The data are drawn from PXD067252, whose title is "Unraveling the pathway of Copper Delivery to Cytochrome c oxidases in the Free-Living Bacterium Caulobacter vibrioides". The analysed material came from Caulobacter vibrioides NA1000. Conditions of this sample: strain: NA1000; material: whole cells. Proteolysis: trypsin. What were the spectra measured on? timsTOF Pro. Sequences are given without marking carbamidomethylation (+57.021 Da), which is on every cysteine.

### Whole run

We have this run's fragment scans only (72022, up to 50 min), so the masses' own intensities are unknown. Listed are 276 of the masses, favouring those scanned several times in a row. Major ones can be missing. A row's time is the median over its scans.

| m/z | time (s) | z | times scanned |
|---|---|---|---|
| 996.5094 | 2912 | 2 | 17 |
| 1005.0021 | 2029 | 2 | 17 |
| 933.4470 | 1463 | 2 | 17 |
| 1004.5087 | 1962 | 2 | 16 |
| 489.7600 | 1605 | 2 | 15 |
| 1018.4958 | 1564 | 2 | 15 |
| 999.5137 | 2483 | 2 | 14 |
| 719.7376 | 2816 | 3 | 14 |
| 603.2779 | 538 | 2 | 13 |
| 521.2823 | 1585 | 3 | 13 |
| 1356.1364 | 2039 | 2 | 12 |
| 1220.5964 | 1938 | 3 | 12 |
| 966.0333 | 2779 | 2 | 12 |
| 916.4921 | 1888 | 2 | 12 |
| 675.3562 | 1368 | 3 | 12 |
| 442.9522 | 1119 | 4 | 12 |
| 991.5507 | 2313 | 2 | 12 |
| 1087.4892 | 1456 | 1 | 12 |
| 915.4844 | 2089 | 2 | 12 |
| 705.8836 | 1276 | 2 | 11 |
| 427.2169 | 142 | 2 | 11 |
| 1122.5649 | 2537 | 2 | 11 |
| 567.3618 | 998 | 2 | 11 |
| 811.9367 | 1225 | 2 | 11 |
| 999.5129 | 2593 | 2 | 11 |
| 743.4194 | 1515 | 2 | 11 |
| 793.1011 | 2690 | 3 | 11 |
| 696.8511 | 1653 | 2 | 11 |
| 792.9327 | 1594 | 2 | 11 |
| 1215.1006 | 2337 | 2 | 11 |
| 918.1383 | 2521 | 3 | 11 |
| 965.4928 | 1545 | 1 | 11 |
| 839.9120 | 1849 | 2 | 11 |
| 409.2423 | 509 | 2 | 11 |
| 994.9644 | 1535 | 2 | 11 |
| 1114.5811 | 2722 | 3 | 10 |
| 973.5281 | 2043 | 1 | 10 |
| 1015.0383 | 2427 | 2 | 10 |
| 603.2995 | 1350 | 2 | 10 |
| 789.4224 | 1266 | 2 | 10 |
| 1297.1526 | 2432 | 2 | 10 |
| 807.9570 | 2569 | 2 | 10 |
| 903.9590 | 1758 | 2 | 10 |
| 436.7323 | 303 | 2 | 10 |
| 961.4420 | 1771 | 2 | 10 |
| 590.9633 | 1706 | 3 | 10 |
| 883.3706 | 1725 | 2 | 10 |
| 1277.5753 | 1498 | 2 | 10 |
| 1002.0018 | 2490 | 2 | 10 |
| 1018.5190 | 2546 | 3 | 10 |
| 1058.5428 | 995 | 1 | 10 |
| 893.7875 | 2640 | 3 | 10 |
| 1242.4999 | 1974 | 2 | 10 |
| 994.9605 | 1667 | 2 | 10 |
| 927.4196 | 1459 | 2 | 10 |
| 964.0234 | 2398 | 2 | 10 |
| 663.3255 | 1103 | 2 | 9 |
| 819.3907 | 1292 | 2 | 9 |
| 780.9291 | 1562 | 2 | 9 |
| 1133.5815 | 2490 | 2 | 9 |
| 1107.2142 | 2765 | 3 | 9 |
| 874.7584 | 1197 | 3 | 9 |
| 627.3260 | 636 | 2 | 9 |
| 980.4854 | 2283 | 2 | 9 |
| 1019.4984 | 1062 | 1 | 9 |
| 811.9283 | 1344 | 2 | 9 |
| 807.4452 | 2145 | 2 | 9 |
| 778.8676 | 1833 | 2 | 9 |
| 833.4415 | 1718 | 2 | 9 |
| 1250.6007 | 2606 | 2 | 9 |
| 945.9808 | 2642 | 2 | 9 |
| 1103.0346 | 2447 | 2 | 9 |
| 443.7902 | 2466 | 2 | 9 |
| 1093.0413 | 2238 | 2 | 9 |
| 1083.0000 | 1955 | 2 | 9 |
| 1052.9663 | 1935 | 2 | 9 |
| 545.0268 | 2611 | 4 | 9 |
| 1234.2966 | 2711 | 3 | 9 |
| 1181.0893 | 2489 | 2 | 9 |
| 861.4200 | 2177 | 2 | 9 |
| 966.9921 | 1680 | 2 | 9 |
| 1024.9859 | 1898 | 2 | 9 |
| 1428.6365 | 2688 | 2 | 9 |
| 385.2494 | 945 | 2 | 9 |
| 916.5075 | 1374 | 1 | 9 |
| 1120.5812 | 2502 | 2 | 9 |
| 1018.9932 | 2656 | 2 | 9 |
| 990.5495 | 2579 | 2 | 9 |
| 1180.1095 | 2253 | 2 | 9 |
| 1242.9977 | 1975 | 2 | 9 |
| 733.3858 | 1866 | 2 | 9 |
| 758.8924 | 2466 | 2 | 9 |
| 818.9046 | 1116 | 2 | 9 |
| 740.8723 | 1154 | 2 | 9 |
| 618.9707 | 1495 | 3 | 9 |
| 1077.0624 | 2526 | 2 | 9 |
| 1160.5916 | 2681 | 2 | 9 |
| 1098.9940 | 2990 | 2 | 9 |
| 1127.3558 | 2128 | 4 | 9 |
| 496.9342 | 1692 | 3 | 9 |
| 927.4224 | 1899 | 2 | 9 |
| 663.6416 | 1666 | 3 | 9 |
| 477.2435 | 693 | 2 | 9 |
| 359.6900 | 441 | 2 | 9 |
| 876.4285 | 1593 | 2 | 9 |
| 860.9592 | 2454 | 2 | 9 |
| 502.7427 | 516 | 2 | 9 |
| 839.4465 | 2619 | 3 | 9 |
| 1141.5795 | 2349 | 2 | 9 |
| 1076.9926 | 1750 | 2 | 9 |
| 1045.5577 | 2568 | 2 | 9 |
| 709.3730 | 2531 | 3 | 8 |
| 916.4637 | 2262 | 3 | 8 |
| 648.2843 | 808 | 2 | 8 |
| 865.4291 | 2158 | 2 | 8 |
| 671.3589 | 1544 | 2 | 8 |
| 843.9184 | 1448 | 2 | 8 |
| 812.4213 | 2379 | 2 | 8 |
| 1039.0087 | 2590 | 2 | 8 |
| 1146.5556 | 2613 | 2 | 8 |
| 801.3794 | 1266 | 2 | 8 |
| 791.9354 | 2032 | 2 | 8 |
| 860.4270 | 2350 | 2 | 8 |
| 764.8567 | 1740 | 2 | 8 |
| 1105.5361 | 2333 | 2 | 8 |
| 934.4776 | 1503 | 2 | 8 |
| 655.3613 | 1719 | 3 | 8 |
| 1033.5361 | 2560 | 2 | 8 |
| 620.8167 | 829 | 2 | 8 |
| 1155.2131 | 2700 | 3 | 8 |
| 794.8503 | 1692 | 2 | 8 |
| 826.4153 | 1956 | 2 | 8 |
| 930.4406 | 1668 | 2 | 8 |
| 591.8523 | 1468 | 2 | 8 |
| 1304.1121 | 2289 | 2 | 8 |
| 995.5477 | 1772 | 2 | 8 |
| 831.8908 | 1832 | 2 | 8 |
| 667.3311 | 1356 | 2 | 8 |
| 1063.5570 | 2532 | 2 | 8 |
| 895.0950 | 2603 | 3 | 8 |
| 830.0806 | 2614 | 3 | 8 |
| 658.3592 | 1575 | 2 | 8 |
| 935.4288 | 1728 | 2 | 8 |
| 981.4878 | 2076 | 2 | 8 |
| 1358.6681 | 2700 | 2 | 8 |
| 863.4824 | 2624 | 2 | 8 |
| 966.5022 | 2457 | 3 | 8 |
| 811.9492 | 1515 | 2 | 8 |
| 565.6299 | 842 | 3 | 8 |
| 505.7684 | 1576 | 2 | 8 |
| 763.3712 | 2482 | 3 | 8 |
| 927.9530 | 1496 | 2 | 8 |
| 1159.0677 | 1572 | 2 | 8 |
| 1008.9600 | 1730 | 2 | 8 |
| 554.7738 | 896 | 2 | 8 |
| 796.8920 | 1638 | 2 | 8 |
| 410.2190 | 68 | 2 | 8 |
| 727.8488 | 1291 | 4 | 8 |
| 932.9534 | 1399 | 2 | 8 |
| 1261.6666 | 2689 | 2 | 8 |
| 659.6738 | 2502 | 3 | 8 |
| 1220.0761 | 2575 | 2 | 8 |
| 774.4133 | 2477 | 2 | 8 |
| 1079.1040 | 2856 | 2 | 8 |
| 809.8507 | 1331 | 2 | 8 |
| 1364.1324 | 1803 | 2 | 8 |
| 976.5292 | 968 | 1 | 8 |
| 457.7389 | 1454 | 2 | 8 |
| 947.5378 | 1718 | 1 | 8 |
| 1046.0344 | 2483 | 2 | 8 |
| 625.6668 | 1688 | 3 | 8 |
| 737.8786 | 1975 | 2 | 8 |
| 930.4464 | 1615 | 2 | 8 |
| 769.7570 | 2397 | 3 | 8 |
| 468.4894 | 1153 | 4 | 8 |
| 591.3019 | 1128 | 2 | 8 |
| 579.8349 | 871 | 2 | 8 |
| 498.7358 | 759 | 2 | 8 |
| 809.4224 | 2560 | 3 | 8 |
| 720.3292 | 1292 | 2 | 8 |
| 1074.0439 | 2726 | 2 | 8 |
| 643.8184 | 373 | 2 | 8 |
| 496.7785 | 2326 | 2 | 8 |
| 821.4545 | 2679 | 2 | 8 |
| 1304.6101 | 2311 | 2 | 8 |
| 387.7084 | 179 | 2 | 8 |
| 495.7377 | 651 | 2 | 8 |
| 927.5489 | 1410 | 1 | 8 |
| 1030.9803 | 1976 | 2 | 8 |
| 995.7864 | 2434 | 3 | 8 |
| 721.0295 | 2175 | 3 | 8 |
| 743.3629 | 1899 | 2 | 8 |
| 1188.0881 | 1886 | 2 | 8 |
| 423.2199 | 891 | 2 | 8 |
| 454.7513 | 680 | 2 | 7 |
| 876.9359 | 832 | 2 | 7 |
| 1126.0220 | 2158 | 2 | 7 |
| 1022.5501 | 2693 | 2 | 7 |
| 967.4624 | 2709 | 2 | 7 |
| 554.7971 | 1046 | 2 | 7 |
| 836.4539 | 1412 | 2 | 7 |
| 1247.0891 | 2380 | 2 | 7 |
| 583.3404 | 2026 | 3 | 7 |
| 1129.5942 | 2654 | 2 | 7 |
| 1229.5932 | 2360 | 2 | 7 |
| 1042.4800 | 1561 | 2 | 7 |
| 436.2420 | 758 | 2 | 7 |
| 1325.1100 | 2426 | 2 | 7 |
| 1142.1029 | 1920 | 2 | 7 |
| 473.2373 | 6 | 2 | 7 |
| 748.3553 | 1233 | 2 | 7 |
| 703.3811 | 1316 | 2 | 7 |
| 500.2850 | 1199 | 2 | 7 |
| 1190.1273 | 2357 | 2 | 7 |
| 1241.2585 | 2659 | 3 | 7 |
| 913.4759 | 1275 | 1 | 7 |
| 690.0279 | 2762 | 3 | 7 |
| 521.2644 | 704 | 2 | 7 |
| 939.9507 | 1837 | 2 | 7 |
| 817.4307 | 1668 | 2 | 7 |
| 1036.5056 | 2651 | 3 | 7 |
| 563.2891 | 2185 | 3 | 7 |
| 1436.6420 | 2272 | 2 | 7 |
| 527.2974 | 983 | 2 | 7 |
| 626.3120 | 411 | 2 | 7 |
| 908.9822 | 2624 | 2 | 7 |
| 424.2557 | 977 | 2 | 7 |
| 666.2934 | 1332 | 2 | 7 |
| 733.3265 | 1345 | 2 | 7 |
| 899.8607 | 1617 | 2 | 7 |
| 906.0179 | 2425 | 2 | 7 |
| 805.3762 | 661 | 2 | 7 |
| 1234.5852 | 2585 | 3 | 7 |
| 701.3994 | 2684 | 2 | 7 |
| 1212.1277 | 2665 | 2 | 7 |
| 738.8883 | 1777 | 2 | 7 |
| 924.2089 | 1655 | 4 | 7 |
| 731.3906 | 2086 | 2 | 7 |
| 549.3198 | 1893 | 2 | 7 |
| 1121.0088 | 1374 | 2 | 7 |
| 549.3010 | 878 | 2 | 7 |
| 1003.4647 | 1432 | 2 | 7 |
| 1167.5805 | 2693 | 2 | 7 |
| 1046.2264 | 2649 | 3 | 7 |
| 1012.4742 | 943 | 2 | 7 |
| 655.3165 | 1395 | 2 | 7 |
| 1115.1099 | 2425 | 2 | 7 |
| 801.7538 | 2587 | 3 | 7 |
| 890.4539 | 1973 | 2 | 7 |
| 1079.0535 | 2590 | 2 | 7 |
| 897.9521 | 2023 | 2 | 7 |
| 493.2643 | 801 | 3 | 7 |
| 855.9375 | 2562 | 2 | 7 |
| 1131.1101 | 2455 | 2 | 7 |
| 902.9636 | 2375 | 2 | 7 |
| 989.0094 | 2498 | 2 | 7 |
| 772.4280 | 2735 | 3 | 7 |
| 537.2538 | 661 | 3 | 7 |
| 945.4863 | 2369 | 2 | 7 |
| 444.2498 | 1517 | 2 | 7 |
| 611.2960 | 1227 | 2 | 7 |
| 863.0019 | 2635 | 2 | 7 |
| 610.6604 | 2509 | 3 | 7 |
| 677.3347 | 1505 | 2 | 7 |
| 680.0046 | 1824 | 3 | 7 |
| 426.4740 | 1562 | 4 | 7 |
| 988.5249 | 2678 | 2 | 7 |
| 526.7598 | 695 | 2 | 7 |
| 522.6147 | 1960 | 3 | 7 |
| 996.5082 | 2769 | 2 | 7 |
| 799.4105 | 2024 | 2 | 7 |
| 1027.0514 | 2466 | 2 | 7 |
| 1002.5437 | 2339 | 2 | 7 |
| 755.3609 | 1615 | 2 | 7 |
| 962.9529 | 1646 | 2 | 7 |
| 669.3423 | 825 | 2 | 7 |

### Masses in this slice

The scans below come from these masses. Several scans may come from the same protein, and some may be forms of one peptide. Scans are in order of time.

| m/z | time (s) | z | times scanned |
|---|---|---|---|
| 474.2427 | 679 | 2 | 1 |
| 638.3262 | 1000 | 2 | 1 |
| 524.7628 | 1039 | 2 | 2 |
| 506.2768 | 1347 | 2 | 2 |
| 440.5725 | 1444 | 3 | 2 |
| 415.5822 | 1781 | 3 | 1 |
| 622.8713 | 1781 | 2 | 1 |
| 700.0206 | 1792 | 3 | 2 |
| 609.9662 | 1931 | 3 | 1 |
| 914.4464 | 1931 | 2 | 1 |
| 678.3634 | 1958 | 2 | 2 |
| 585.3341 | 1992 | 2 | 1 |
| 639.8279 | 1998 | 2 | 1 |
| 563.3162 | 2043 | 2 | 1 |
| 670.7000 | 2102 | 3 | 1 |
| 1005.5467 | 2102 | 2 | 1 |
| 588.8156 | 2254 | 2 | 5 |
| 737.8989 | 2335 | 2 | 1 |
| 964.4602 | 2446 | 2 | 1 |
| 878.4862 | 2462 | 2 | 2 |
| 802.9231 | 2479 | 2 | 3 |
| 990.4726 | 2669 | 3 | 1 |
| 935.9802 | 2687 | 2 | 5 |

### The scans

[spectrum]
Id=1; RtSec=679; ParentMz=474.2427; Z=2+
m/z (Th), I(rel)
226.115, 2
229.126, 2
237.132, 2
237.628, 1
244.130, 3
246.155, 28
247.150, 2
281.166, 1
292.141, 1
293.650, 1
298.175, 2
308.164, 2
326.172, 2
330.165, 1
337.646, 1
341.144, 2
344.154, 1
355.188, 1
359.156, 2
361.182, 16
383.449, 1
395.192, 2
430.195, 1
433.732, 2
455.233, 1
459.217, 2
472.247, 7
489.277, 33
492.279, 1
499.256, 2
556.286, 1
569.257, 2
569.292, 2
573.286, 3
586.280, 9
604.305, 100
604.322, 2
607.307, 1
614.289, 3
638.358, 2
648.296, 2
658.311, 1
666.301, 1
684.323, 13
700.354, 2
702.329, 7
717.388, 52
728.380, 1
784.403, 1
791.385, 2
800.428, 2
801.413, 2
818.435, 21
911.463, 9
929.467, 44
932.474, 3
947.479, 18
Fragment matches:
y2+ +AR 246.16
y3+ +D 361.18
y4+ +K 489.28
y5+ +D 604.31
y6+ +I 717.39
y7+ +T 818.44
b6+ 702.33
y2-NH3+ 229.13
y3-NH3+ 344.15
y4-NH3+ 472.25
y5-H2O++ 293.65
y7-H2O+ 800.43
y7-NH3+ 801.41
b3-H2O+ 326.17
b5-H2O+ 569.29
b6-H2O+ 684.32
precursor+ 947.48
int(DK) 244.13
int(TID) 330.17
int(DKD) 359.16
int(DKDA) 430.20
Best hit: ETIDKDAR, high, 99%

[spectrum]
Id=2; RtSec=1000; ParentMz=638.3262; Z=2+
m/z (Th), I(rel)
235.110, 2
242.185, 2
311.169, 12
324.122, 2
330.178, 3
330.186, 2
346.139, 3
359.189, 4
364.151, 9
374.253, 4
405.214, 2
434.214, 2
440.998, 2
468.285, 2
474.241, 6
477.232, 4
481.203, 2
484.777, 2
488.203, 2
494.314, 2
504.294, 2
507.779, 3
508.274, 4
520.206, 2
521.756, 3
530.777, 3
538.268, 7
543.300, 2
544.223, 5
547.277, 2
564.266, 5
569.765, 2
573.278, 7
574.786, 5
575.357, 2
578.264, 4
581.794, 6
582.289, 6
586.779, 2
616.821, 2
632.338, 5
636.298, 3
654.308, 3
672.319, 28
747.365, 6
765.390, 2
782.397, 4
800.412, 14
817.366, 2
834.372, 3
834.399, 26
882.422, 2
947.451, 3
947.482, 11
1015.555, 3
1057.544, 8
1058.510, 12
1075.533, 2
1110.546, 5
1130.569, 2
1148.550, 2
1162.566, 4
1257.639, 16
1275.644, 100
Fragment matches:
y3+ +KAR 374.25
y5+ +EE 632.34
y6+ +D 747.37
y7+ +S 834.40
y8+ +L 947.48
y8++ 474.24
y9+ +Q 1075.53
y9++ 538.27
y10+ +S 1162.57
y10++ 581.79
y7-NH3+ 817.37
y9-H2O+ 1057.54
y9-NH3+ 1058.51
y10-NH3++ 573.28
b3-H2O+ 311.17
Best hit: LSQLSDEEKAR, high, 99%

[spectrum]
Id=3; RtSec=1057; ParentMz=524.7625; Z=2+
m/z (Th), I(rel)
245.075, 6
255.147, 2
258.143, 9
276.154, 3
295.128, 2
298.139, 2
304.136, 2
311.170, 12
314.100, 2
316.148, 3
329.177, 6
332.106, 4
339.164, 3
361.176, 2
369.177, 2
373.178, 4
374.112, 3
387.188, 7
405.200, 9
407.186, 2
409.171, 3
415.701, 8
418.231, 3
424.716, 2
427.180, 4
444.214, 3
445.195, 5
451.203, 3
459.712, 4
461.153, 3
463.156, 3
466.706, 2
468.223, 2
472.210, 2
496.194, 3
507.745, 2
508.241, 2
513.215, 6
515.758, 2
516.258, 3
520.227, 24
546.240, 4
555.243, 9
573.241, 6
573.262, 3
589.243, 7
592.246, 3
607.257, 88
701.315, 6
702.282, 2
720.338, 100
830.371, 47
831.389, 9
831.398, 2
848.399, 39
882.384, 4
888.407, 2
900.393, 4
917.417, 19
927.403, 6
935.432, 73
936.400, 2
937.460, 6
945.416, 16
Against scan 2, this peptide measures about 227.13 Da lighter. Moved by the same mass: that scan's y5+ to 405.20 (y3+ here), y6+ to 520.23 (y4+ here), y7+ to 607.26 (y5+ here), y8+ to 720.34 (y6+ here), y9+ to 848.40 (y7+ here).
Fragment matches:
y2+ +EK 276.15
y3+ +E 405.20
y4+ +D 520.23
y5+ +S 607.26
y5++ 304.14
y6+ +L 720.34
y7+ +Q 848.40
y8+ +S 935.43
y8++ 468.22
b3+ +LSQ 329.18
y2-H2O+ 258.14
y3-H2O+ 387.19
y5-H2O+ 589.24
y5-H2O++ 295.13
y7-NH3+ 831.39
y7-H2O++ 415.70
y8-H2O+ 917.42
y8-NH3++ 459.71
b3-H2O+ 311.17
precursor-H2O++ 515.76
precursor-NH3++ 516.26
int(DE) 245.08
int(LSD-H2O) 298.14
int(SDE-H2O) 314.10
int(LSD) 316.15
int(SDE) 332.11
int(LSDE) 445.20
int(SDEE) 461.15
Best hit: LSQLSDEEK, high, 99%

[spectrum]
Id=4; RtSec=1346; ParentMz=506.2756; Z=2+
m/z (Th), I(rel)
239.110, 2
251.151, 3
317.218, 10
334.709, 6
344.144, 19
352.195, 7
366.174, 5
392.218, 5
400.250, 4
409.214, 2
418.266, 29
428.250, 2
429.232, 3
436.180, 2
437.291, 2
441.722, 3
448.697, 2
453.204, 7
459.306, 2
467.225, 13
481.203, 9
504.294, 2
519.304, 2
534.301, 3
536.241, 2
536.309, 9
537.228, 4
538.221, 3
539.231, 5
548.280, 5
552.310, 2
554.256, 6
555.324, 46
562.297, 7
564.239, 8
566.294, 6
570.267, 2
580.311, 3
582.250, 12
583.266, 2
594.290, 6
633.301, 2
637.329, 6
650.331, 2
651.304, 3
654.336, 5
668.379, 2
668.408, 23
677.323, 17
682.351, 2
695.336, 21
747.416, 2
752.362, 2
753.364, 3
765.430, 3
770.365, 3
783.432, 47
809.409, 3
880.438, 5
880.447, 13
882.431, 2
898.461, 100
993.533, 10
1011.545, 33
Fragment matches:
y3+ +LGK 317.22
y4+ +T 418.27
y5+ +H 555.32
y6+ +L 668.41
y6++ 334.71
y7+ +D 783.43
y7++ 392.22
y8+ +D 898.46
b3+ +IDD 344.14
b5+ +LH 594.29
b6+ +T 695.34
y4-H2O+ 400.25
y7-H2O+ 765.43
y8-H2O+ 880.45
b6-H2O+ 677.32
a5+ 566.29
precursor+ 1011.55
int(LH) 251.15
int(LHT) 352.20
int(DLH) 366.17
int(DLHT) 467.23
int(DDLH) 481.20
Best hit: IDDLHTLGK, high, 99%

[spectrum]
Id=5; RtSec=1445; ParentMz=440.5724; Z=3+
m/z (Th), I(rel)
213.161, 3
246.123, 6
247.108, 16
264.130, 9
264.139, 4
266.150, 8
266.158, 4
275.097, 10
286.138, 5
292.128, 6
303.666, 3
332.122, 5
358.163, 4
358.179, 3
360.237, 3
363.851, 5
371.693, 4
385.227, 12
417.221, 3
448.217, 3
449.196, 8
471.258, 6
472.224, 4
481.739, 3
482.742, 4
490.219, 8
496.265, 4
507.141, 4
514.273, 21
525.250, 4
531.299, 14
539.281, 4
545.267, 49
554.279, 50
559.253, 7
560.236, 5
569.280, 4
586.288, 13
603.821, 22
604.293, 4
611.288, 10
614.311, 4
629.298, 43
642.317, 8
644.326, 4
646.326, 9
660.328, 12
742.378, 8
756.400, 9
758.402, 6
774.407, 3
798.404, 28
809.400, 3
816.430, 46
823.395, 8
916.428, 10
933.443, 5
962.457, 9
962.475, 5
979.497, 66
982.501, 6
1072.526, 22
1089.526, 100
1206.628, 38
Fragment matches:
y4+ 531.30
y4++ 266.15
y5+ +D 646.33
y7+ +GL 816.43
y8+ +Y 979.50
y9++ +Q 554.28
y10+ +V 1206.63
y10++ 603.82
b2+ +LV 213.16
y3-NH3+ 385.23
y4-NH3+ 514.27
y5-NH3+ 629.30
y6-NH3+ 742.38
y6-NH3++ 371.69
y8-NH3+ 962.48
y8-NH3++ 481.74
y9-H2O+ 1089.53
y9-H2O++ 545.27
int(GLD) 286.14
int(QY) 292.13
int(LDE) 358.16
int(VQYG) 448.22
Best hit: LVQYGLDEARR, high, 99%

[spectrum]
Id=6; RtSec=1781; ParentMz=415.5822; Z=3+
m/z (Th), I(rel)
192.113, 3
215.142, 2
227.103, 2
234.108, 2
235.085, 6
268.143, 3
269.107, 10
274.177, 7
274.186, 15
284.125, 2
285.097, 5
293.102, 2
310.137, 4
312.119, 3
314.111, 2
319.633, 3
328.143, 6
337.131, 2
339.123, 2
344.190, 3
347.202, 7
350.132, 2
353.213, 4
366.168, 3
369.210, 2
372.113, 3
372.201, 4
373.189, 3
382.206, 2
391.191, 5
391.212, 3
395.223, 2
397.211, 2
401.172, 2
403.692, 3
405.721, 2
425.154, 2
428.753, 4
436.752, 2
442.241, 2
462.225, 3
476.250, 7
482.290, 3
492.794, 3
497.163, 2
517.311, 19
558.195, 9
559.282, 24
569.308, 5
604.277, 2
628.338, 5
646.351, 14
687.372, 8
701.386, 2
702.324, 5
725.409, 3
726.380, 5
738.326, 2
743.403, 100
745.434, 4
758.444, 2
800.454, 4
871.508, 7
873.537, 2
Fragment matches:
y4+ 517.31
y5+ +E 646.35
y6+ +P 743.40
y6++ 372.20
y7+ +K 871.51
y8++ +L 492.79
y5-H2O+ 628.34
y6-NH3+ 726.38
int(PE) 227.10
Best hit: IFLKPETLQR, high, 99%

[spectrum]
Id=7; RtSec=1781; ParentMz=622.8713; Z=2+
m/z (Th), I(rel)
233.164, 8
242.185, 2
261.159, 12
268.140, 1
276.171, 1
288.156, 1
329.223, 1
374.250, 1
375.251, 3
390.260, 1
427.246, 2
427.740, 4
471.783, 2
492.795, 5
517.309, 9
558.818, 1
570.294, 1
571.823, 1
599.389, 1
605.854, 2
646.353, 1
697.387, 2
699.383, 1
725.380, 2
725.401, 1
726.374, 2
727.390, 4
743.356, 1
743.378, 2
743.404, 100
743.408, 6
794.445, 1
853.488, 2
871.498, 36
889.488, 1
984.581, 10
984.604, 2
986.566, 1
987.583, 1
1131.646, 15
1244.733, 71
The same neutral mass as scan 6, in a different charge state and at about the same time. The peaks in common include that scan's y4+, y5+, y6+, y7+ and y8++.
Fragment matches:
y4+ 517.31
y5+ +E 646.35
y6+ +P 743.40
y7+ +K 871.50
y8+ +L 984.58
y8++ 492.80
y9+ +F 1131.65
b2+ +IF 261.16
b5+ +LKP 599.39
b8++ +ETL 471.78
y6-NH3+ 726.37
y7-H2O+ 853.49
y7-H2O++ 427.25
y7-NH3++ 427.74
a2+ 233.16
precursor+ 1244.73
int(LK) 242.19
Best hit: IFLKPETLQR, high, 99%

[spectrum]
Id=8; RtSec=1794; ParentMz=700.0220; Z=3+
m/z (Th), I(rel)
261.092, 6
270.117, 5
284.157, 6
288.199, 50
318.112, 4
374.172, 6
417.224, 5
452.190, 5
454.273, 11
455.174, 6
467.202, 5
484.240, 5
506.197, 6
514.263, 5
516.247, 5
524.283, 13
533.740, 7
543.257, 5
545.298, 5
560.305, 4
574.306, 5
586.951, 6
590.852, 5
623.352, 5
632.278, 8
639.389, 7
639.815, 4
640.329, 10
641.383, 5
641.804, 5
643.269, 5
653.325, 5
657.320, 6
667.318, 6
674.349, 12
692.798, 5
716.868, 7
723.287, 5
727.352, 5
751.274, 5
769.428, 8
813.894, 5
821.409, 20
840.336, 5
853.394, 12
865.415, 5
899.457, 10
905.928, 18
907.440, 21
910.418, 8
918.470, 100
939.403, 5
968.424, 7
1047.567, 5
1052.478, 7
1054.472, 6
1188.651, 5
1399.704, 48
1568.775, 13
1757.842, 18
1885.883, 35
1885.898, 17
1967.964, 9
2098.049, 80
Fragment matches:
y2+ +IR 288.20
y5+ +AAD 545.30
y6+ +E 674.35
y7+ +F 821.41
y8+ +P 918.47
y11+ +AAK 1188.65
y15+ 1568.78
y18+ +EGM 1885.88
b6+ 667.32
b8+ +GE 853.39
b9+ +G 910.42
b11+ +AA 1052.48
b18++ 905.93
y6-NH3+ 657.32
y19-NH3+ 1967.96
precursor+ 2098.05
int(EGM) 318.11
int(PFE) 374.17
int(PFEAA) 516.25
Best hit: LVEGMHGEGAAKPFEAADIR, fairly high, 90%

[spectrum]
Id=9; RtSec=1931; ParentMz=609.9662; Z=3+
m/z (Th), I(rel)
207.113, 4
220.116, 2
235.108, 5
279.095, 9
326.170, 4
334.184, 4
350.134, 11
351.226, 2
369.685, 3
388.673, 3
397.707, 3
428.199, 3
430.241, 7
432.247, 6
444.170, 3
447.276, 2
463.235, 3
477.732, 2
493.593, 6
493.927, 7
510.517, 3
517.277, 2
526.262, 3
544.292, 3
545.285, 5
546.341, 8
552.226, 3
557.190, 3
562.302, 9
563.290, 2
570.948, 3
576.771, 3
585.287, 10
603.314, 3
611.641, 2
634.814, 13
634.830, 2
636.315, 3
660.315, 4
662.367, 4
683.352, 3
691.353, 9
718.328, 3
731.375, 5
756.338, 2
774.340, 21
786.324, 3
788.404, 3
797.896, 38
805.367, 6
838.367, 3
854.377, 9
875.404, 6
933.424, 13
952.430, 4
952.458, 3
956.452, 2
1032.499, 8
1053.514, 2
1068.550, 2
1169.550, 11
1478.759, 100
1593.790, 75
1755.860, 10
Fragment matches:
y5+ 603.31
y6+ +D 718.33
y7+ +S 805.37
y8+ +Q 933.42
y9+ +V 1032.50
y10+ +H 1169.55
y10++ 585.29
y11++ +V 634.81
y12++ +L 691.35
y13+ +P 1478.76
y13+++ 493.59
y14+ +D 1593.79
b2+ +AY 235.11
b3+ +D 350.13
y10-NH3++ 576.77
y13-NH3++ 731.38
y14-H2O++ 788.40
a2+ 207.11
int(YD) 279.10
int(DPL) 326.17
int(PLVHV) 546.34
y13+++ iso1 493.93
Best hit: AYDPLVHVQSDDEIAR, high, 99%

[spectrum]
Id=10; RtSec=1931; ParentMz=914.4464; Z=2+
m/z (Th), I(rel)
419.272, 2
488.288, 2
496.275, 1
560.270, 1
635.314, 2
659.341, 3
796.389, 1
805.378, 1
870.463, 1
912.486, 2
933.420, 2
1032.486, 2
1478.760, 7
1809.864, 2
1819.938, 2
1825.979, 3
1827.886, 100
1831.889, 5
Same neutral mass as scan 9, at another charge and at about the same time. The peaks in common include scan 9's y7+, y8+, y9+ and y13+.
Fragment matches:
y4+ 488.29
y7+ +SDD 805.38
y8+ +Q 933.42
y9+ +V 1032.49
y13+ 1478.76
b5+ 560.27
b6+ +V 659.34
b7+ +H 796.39
precursor+ 1827.89
Best hit: AYDPLVHVQSDDEIAR, fairly high, 90%

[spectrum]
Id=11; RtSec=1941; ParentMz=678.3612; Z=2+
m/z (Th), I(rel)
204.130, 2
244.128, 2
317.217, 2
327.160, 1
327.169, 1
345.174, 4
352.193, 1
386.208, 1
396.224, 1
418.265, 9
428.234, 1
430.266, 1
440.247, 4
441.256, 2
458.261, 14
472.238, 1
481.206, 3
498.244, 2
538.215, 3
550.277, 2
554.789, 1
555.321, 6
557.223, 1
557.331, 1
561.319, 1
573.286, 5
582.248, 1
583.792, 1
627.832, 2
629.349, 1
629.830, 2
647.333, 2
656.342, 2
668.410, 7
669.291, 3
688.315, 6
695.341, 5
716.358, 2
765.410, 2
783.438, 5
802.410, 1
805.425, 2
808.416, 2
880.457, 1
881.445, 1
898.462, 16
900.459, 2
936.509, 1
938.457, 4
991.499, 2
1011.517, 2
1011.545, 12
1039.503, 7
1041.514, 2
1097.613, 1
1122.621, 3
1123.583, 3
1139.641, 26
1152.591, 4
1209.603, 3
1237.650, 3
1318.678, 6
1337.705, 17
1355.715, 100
Relative to scan 4, this peptide measures about 344.17 Da heavier. The peaks in common include scan 4's y3+, y4+, y5+, y6+, y7+ and y8+. Moved by the same mass: that scan's b3+ to 688.32 (b6+ here), b5+ to 938.46 (b8+ here), b6+ to 1039.50 (b9+ here).
Fragment matches:
y2+ +GK 204.13
y3+ +L 317.22
y4+ +T 418.27
y5+ +H 555.32
y6+ +L 668.41
y7+ +D 783.44
y8+ +D 898.46
y9+ +I 1011.55
y10+ +K 1139.64
y11++ +D 627.83
b3+ +TDK 345.17
b4+ +I 458.26
b5+ +D 573.29
b6+ +D 688.32
b8+ +LH 938.46
b9+ +T 1039.50
b10+ +L 1152.59
b11+ +G 1209.60
y8-H2O+ 880.46
y8-NH3+ 881.45
y10-NH3+ 1122.62
y10-H2O++ 561.32
y11-NH3+ 1237.65
b3-H2O+ 327.17
b4-H2O+ 440.25
a4+ 430.27
precursor+ 1355.72
int(DK) 244.13
int(DKID) 472.24
int(DDLH) 481.21
Best hit: TDKIDDLHTLGK, high, 99%

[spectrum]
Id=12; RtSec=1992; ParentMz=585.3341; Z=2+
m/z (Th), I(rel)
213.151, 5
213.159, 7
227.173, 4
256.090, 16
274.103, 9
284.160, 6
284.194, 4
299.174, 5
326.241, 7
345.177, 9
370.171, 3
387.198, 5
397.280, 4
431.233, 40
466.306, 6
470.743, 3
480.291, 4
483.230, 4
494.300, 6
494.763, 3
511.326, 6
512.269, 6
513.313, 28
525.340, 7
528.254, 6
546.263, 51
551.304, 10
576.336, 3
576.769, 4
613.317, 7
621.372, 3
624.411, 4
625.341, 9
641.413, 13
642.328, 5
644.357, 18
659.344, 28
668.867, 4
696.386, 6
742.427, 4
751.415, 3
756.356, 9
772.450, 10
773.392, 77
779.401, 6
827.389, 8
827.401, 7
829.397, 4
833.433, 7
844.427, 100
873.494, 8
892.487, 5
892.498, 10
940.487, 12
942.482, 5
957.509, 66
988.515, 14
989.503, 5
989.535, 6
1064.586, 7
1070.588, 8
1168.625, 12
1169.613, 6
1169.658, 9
Fragment matches:
y4+ 431.23
y5+ +D 546.26
y6+ +L 659.34
y7+ +N 773.39
y7++ 387.20
y8+ +A 844.43
y9+ +L 957.51
y10+ +L 1070.59
b2+ +VL 213.16
b3+ +L 326.24
b4+ +A 397.28
b5+ +N 511.33
b6+ +L 624.41
y5-H2O+ 528.25
y6-NH3+ 642.33
y7-NH3+ 756.36
y8-NH3+ 827.40
y9-NH3+ 940.49
y9-NH3++ 470.74
b5-NH3+ 494.30
precursor-H2O++ 576.34
precursor+ 1169.66
int(LL) 227.17
int(LAN) 299.17
Best hit: VLLANLDGAQR, high, 99%

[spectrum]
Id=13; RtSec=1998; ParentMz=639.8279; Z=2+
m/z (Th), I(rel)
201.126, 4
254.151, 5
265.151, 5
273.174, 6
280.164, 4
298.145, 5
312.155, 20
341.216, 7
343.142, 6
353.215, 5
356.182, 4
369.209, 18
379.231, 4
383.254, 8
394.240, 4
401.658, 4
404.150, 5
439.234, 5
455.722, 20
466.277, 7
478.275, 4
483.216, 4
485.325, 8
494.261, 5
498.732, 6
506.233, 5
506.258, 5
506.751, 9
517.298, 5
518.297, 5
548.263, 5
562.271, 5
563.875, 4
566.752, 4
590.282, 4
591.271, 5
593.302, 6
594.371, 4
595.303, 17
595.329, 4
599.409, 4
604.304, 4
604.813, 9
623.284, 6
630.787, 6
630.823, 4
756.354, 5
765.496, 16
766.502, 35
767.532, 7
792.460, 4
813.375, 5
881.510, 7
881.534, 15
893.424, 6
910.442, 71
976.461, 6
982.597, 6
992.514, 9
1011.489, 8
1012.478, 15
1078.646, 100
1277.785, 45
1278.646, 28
Fragment matches:
y4+ 478.28
y5+ +D 593.30
y6+ +Y 756.35
y7+ +G 813.38
y8+ +P 910.44
y8++ 455.72
y9+ +T 1011.49
y9++ 506.26
y11++ +PV 604.30
b4+ 369.21
y8-NH3+ 893.42
y11-H2O++ 595.30
a4+ 341.22
precursor-H2O++ 630.82
precursor+ 1278.65
Best hit: APVTPGYDFVGR, high, 99%

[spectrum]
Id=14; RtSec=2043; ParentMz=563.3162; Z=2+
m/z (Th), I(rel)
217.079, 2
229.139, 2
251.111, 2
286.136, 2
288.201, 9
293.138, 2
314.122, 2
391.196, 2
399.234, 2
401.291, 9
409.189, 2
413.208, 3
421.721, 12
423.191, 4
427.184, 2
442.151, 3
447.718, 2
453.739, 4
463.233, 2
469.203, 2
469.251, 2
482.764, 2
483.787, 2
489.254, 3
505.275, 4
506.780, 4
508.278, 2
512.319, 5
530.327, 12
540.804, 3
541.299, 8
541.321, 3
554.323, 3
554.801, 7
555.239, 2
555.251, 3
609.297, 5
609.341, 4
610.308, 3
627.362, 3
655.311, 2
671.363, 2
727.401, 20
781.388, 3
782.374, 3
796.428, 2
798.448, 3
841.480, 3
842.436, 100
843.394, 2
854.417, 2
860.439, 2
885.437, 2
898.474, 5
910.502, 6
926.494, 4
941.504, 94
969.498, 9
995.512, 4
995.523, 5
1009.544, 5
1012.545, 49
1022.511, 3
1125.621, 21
Fragment matches: none
Best hit: unknown

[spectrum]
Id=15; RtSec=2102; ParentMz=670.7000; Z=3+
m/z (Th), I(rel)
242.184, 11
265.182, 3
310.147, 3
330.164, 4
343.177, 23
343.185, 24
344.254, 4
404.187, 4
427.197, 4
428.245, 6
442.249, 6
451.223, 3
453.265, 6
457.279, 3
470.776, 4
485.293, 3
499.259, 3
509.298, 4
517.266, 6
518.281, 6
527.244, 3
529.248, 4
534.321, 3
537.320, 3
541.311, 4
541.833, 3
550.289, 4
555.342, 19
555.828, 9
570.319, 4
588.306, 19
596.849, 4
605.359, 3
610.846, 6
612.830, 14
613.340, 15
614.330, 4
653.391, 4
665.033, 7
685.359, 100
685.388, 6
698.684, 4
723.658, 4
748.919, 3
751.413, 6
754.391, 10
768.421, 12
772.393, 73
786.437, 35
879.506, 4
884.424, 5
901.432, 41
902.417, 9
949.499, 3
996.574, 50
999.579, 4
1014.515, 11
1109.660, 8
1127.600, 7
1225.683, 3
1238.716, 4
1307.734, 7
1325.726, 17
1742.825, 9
Fragment matches:
y3+ +NDR 404.19
y4+ +L 517.27
y5+ +A 588.31
y6+ +P 685.36
y6++ 343.19
y7+ +S 772.39
y8+ +E 901.43
y8++ 451.22
y9+ +I 1014.52
y10+ +L 1127.60
y11++ +P 612.83
b2+ +LK 242.18
b5+ +GSA 457.28
b7+ +VE 685.39
b8+ +T 786.44
b9++ +P 442.25
b10+ +L 996.57
b11+ +I 1109.66
b11++ 555.34
b12+ +E 1238.72
b13+ +S 1325.73
y4-H2O+ 499.26
y7-H2O+ 754.39
y8-NH3+ 884.42
b8-H2O+ 768.42
b12-H2O++ 610.85
b13-H2O+ 1307.73
precursor-NH3+++ 665.03
int(VET) 330.16
Best hit: LKGSAVETPLIESPALNDR, high, 99%

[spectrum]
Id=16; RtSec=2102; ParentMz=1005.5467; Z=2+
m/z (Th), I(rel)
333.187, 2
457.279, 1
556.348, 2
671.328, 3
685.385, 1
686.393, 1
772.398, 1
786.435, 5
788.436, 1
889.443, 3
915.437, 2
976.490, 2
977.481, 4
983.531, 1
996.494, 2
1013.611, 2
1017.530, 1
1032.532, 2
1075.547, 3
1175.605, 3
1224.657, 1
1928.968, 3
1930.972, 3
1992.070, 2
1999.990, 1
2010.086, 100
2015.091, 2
The same neutral mass as scan 15, in a different charge state and at about the same time. Recurring here: scan 15's b5+, b7+, b8+ and y7+.
Fragment matches:
y7+ 772.40
y11+ 1224.66
b5+ 457.28
b6+ +V 556.35
b7+ +E 685.39
b8+ +T 786.44
precursor+ 2010.09
Best hit: LKGSAVETPLIESPALNDR, fairly high, 90%

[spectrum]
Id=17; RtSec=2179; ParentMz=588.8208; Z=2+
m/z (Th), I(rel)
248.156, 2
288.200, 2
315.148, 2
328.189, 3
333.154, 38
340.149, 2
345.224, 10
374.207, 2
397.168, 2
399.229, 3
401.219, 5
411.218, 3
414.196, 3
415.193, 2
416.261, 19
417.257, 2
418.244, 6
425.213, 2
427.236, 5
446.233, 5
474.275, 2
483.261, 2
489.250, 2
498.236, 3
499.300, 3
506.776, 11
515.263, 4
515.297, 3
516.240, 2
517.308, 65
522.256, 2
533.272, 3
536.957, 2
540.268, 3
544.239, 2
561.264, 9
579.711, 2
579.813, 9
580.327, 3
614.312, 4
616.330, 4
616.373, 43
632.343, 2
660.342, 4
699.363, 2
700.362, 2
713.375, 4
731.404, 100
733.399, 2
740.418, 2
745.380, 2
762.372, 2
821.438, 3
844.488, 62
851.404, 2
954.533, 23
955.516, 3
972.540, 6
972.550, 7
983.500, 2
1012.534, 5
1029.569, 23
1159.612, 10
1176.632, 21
Fragment matches:
y2+ +LR 288.20
y3+ +G 345.22
y4+ +A 416.26
y5+ +T 517.31
y6+ +V 616.37
y7+ +D 731.40
y8+ +L 844.49
y9+ +Q 972.55
y10+ +G 1029.57
y10++ 515.30
b3+ +FGQ 333.15
b4+ +L 446.23
b5+ +D 561.26
b6+ +V 660.34
y4-NH3+ 399.23
y5-H2O+ 499.30
y9-H2O+ 954.53
y9-NH3+ 955.52
y10-NH3+ 1012.53
y10-NH3++ 506.78
b3-H2O+ 315.15
b5-NH3+ 544.24
a4+ 418.24
a5+ 533.27
a6+ 632.34
precursor-H2O++ 579.81
precursor+ 1176.63
int(GQLD) 414.20
Best hit: FGQLDVTAGLR, high, 99%

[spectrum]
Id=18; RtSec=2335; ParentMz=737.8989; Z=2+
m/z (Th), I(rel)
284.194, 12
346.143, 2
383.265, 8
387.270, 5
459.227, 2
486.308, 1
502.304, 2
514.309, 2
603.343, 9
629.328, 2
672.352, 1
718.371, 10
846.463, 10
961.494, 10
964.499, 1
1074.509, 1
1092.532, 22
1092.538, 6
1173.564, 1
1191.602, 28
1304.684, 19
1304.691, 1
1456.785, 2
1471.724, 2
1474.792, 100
Fragment matches: none
Best hit: not identified

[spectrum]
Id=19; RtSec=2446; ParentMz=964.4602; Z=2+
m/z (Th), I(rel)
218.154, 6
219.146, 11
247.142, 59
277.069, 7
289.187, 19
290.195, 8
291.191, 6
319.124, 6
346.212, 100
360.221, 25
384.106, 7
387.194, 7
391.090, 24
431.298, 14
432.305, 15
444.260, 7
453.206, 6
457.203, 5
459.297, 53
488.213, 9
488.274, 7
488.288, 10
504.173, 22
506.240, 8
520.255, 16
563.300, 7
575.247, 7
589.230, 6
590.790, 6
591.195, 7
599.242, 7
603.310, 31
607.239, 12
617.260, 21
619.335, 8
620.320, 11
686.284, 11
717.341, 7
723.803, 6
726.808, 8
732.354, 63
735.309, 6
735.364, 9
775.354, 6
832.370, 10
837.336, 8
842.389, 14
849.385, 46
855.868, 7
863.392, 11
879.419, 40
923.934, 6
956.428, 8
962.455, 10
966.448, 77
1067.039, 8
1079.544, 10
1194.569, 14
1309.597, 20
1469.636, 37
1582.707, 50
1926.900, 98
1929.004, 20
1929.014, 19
Fragment matches:
y2+ +AK 218.15
y3+ +A 289.19
y4+ +A 360.22
y6+ +GA 488.29
y7+ +D 603.31
y8+ +E 732.35
y9+ +F 879.42
y10+ +S 966.45
y11+ +L 1079.54
y12+ +D 1194.57
y13+ +D 1309.60
y14+ +C 1469.64
y14++ 735.31
y15+ +L 1582.71
b2+ +FV 247.14
b3+ +V 346.21
b4+ +L 459.30
b5+ +C 619.34
b7+ +DD 849.39
b8+ +L 962.46
y14-NH3++ 726.81
y16-H2O++ 832.37
a2+ 219.15
int(CDD) 391.09
int(LCDD) 504.17
Best hit: FVVLCDDLSFEDGAAAAK, high, 99%

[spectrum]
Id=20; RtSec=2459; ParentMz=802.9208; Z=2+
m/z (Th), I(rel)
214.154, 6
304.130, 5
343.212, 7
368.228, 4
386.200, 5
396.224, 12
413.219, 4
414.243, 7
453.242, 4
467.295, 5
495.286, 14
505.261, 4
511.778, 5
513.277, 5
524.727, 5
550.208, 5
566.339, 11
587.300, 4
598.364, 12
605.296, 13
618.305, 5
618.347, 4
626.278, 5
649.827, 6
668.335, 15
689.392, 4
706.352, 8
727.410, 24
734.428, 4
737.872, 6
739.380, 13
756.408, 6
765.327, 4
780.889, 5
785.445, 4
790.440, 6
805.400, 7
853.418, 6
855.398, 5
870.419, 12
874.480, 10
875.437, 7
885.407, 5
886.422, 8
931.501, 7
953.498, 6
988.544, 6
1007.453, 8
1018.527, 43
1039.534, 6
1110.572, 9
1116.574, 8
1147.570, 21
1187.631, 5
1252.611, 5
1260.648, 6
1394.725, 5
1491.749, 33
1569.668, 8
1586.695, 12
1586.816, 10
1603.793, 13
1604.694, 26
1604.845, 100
Fragment matches:
y6+ 605.30
y7+ +T 706.35
y8+ +F 853.42
y10+ +SV 1039.53
y11+ +A 1110.57
y14+ +NAV 1394.73
y15+ +P 1491.75
b4+ 396.22
b5+ +V 495.29
b6+ +A 566.34
y6-H2O+ 587.30
y15-NH3++ 737.87
b8-H2O+ 734.43
a4+ 368.23
a5+ 467.30
precursor+ 1604.85
int(PNAVA) 453.24
Best hit: IPNAVASVFTGGASWK, high, 99%

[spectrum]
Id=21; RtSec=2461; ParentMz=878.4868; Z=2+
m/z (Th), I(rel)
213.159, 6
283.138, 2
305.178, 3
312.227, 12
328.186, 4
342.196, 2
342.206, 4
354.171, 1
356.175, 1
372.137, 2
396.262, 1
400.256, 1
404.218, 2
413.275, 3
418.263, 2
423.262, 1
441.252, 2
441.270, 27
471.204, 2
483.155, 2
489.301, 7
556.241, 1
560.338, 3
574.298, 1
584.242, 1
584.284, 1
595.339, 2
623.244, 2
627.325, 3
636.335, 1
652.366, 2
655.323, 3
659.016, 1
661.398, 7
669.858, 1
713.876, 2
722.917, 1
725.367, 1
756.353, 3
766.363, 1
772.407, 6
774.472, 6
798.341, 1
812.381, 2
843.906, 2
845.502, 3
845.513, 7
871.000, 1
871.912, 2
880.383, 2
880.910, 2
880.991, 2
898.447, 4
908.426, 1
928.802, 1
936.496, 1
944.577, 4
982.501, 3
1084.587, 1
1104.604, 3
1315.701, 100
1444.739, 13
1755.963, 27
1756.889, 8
Fragment matches:
y3+ +TGK 305.18
y4+ +L 418.26
y5+ +A 489.30
y6+ +A 560.34
y8+ +LT 774.47
y9+ +A 845.51
y9++ 423.26
y10+ +V 944.58
y11+ +C 1104.60
y14+ +PGG 1315.70
y15+ +E 1444.74
y16++ +V 772.41
b2+ +LV 213.16
b3+ +V 312.23
b4+ +E 441.27
b6+ +PG 595.34
b7+ +G 652.37
b8+ +C 812.38
b10+ +VA 982.50
y4-H2O+ 400.26
y15-H2O++ 713.88
a4+ 413.28
precursor+ 1755.96
int(VVE) 328.19
int(PGGCV) 471.20
Best hit: LVVEPGGCVALTAALTGK, high, 99%

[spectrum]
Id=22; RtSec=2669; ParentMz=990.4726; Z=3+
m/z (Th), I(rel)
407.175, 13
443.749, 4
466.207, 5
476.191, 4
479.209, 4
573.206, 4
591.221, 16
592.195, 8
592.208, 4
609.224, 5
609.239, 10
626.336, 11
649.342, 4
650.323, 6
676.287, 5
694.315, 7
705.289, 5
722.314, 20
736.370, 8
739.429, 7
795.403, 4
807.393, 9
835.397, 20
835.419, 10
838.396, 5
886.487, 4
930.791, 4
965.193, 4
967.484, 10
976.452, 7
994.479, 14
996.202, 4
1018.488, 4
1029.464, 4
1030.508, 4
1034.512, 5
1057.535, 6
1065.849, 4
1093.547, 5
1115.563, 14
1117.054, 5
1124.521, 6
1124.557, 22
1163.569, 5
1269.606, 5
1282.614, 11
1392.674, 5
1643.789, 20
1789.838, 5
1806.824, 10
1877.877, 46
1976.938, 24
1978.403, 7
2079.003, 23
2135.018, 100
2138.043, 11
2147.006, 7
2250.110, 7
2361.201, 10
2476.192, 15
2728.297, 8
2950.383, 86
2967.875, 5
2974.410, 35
Fragment matches:
y6+ 626.34
y7+ +L 739.43
y8+ +F 886.49
y8++ 443.75
y13++ 736.37
y15+ +GD 1643.79
y16+ +Y 1806.82
y17+ +A 1877.88
y18+ +V 1976.94
y20+ +GT 2135.02
y21++ +L 1124.56
y22+ +I 2361.20
y23+ +D 2476.19
b3+ +WGY 407.18
b5+ +SD 609.22
b6+ +I 722.31
b7+ +L 835.40
b11+ 1163.57
b23++ 1269.61
y16-NH3+ 1789.84
y19-H2O++ 1030.51
y21-H2O++ 1115.56
b4-H2O+ 476.19
b5-H2O+ 591.22
a6+ 694.32
Best hit: WGYSDILGTVAYGDNQDEVFLGHSVAR, high, 99%

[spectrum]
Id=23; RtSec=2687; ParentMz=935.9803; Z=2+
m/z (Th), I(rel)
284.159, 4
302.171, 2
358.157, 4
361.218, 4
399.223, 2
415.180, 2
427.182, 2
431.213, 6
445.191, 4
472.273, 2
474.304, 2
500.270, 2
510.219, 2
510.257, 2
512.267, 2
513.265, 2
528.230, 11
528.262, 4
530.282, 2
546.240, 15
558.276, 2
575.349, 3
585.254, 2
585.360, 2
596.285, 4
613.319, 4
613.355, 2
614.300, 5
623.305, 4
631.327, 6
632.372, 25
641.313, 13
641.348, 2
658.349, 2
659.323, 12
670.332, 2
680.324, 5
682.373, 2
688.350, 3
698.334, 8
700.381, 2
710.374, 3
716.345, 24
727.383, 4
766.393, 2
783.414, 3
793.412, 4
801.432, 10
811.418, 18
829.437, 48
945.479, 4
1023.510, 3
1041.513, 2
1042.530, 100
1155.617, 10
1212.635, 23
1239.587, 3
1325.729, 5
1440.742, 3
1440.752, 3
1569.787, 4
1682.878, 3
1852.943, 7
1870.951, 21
Fragment matches: none
Best hit: not identified

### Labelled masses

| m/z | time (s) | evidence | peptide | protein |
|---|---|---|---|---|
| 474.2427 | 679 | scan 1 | ETIDKDAR | Threo-3-hydroxyaspartate ammonia-lyase (A0A0H3CCI7) |
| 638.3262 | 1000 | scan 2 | LSQLSDEEKAR | Threo-3-hydroxyaspartate ammonia-lyase (A0A0H3CCI7) |
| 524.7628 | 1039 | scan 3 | LSQLSDEEK | Threo-3-hydroxyaspartate ammonia-lyase (A0A0H3CCI7) |
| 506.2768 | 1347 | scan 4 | IDDLHTLGK | ftsH |
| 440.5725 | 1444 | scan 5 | LVQYGLDEARR | ftsH |
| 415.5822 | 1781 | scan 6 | IFLKPETLQR | Threo-3-hydroxyaspartate ammonia-lyase (A0A0H3CCI7) |
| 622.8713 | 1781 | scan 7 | IFLKPETLQR | Threo-3-hydroxyaspartate ammonia-lyase (A0A0H3CCI7) |
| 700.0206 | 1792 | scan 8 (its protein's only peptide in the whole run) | LVEGMHGEGAAKPFEAADIR | alpha-L-fucosidase (A0A0H3C6F1) (rests on one peptide) |
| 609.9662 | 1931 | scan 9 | AYDPLVHVQSDDEIAR | Tryptophan halogenase superfamily protein (A0A0H3C7I5) |
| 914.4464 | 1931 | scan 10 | AYDPLVHVQSDDEIAR | Tryptophan halogenase superfamily protein (A0A0H3C7I5) |
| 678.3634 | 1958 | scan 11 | TDKIDDLHTLGK | ftsH |
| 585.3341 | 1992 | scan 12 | VLLANLDGAQR | Tryptophan halogenase superfamily protein (A0A0H3C7I5) |
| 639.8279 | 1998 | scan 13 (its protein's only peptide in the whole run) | APVTPGYDFVGR | Quinone oxidoreductase (A0A0H3C995) (rests on one peptide) |
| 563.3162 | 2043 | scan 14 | unknown | - |
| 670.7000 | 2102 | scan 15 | LKGSAVETPLIESPALNDR | Threo-3-hydroxyaspartate ammonia-lyase (A0A0H3CCI7) |
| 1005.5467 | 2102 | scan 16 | LKGSAVETPLIESPALNDR | Threo-3-hydroxyaspartate ammonia-lyase (A0A0H3CCI7) |
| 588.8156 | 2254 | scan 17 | FGQLDVTAGLR | TonB-dependent receptor (A0A0H3C6R8) |
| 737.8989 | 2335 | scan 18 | unknown | - |
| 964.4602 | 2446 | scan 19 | FVVLCDDLSFEDGAAAAK | ATP-dependent protease subunit (A0A0H3C846) |
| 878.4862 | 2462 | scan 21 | LVVEPGGCVALTAALTGK | Threo-3-hydroxyaspartate ammonia-lyase (A0A0H3CCI7) |
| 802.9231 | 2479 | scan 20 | IPNAVASVFTGGASWK | TonB-dependent receptor (A0A0H3C6R8) |
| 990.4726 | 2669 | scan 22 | WGYSDILGTVAYGDNQDEVFLGHSVAR | ftsH |
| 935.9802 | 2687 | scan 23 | unknown | - |

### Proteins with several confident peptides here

- Scans 1, 2, 3, 6, 7, 15, 16 and 21: 6 peptides of Threo-3-hydroxyaspartate ammonia-lyase (CCNA_03203, A0A0H3CCI7). These scans cover residues 15-33, 38-47, 60-70, 224-231 and 278-295 of its 325 residues.
- Scans 4, 5, 11 and 22: 4 peptides of ATP-dependent zinc metalloprotease FtsH (ftsH, B8H444). These scans cover residues 506-532, 551-561 and 564-575 of its 626 residues.
- Scans 9, 10 and 12: 2 peptides of Tryptophan halogenase superfamily protein (CCNA_01831, A0A0H3C7I5). These scans cover residues 297-307 and 454-469 of its 507 residues.
- Scans 17 and 20: 2 peptides of TonB-dependent receptor (CCNA_01203, A0A0H3C6R8). These scans cover residues 380-390 and 547-562 of its 660 residues.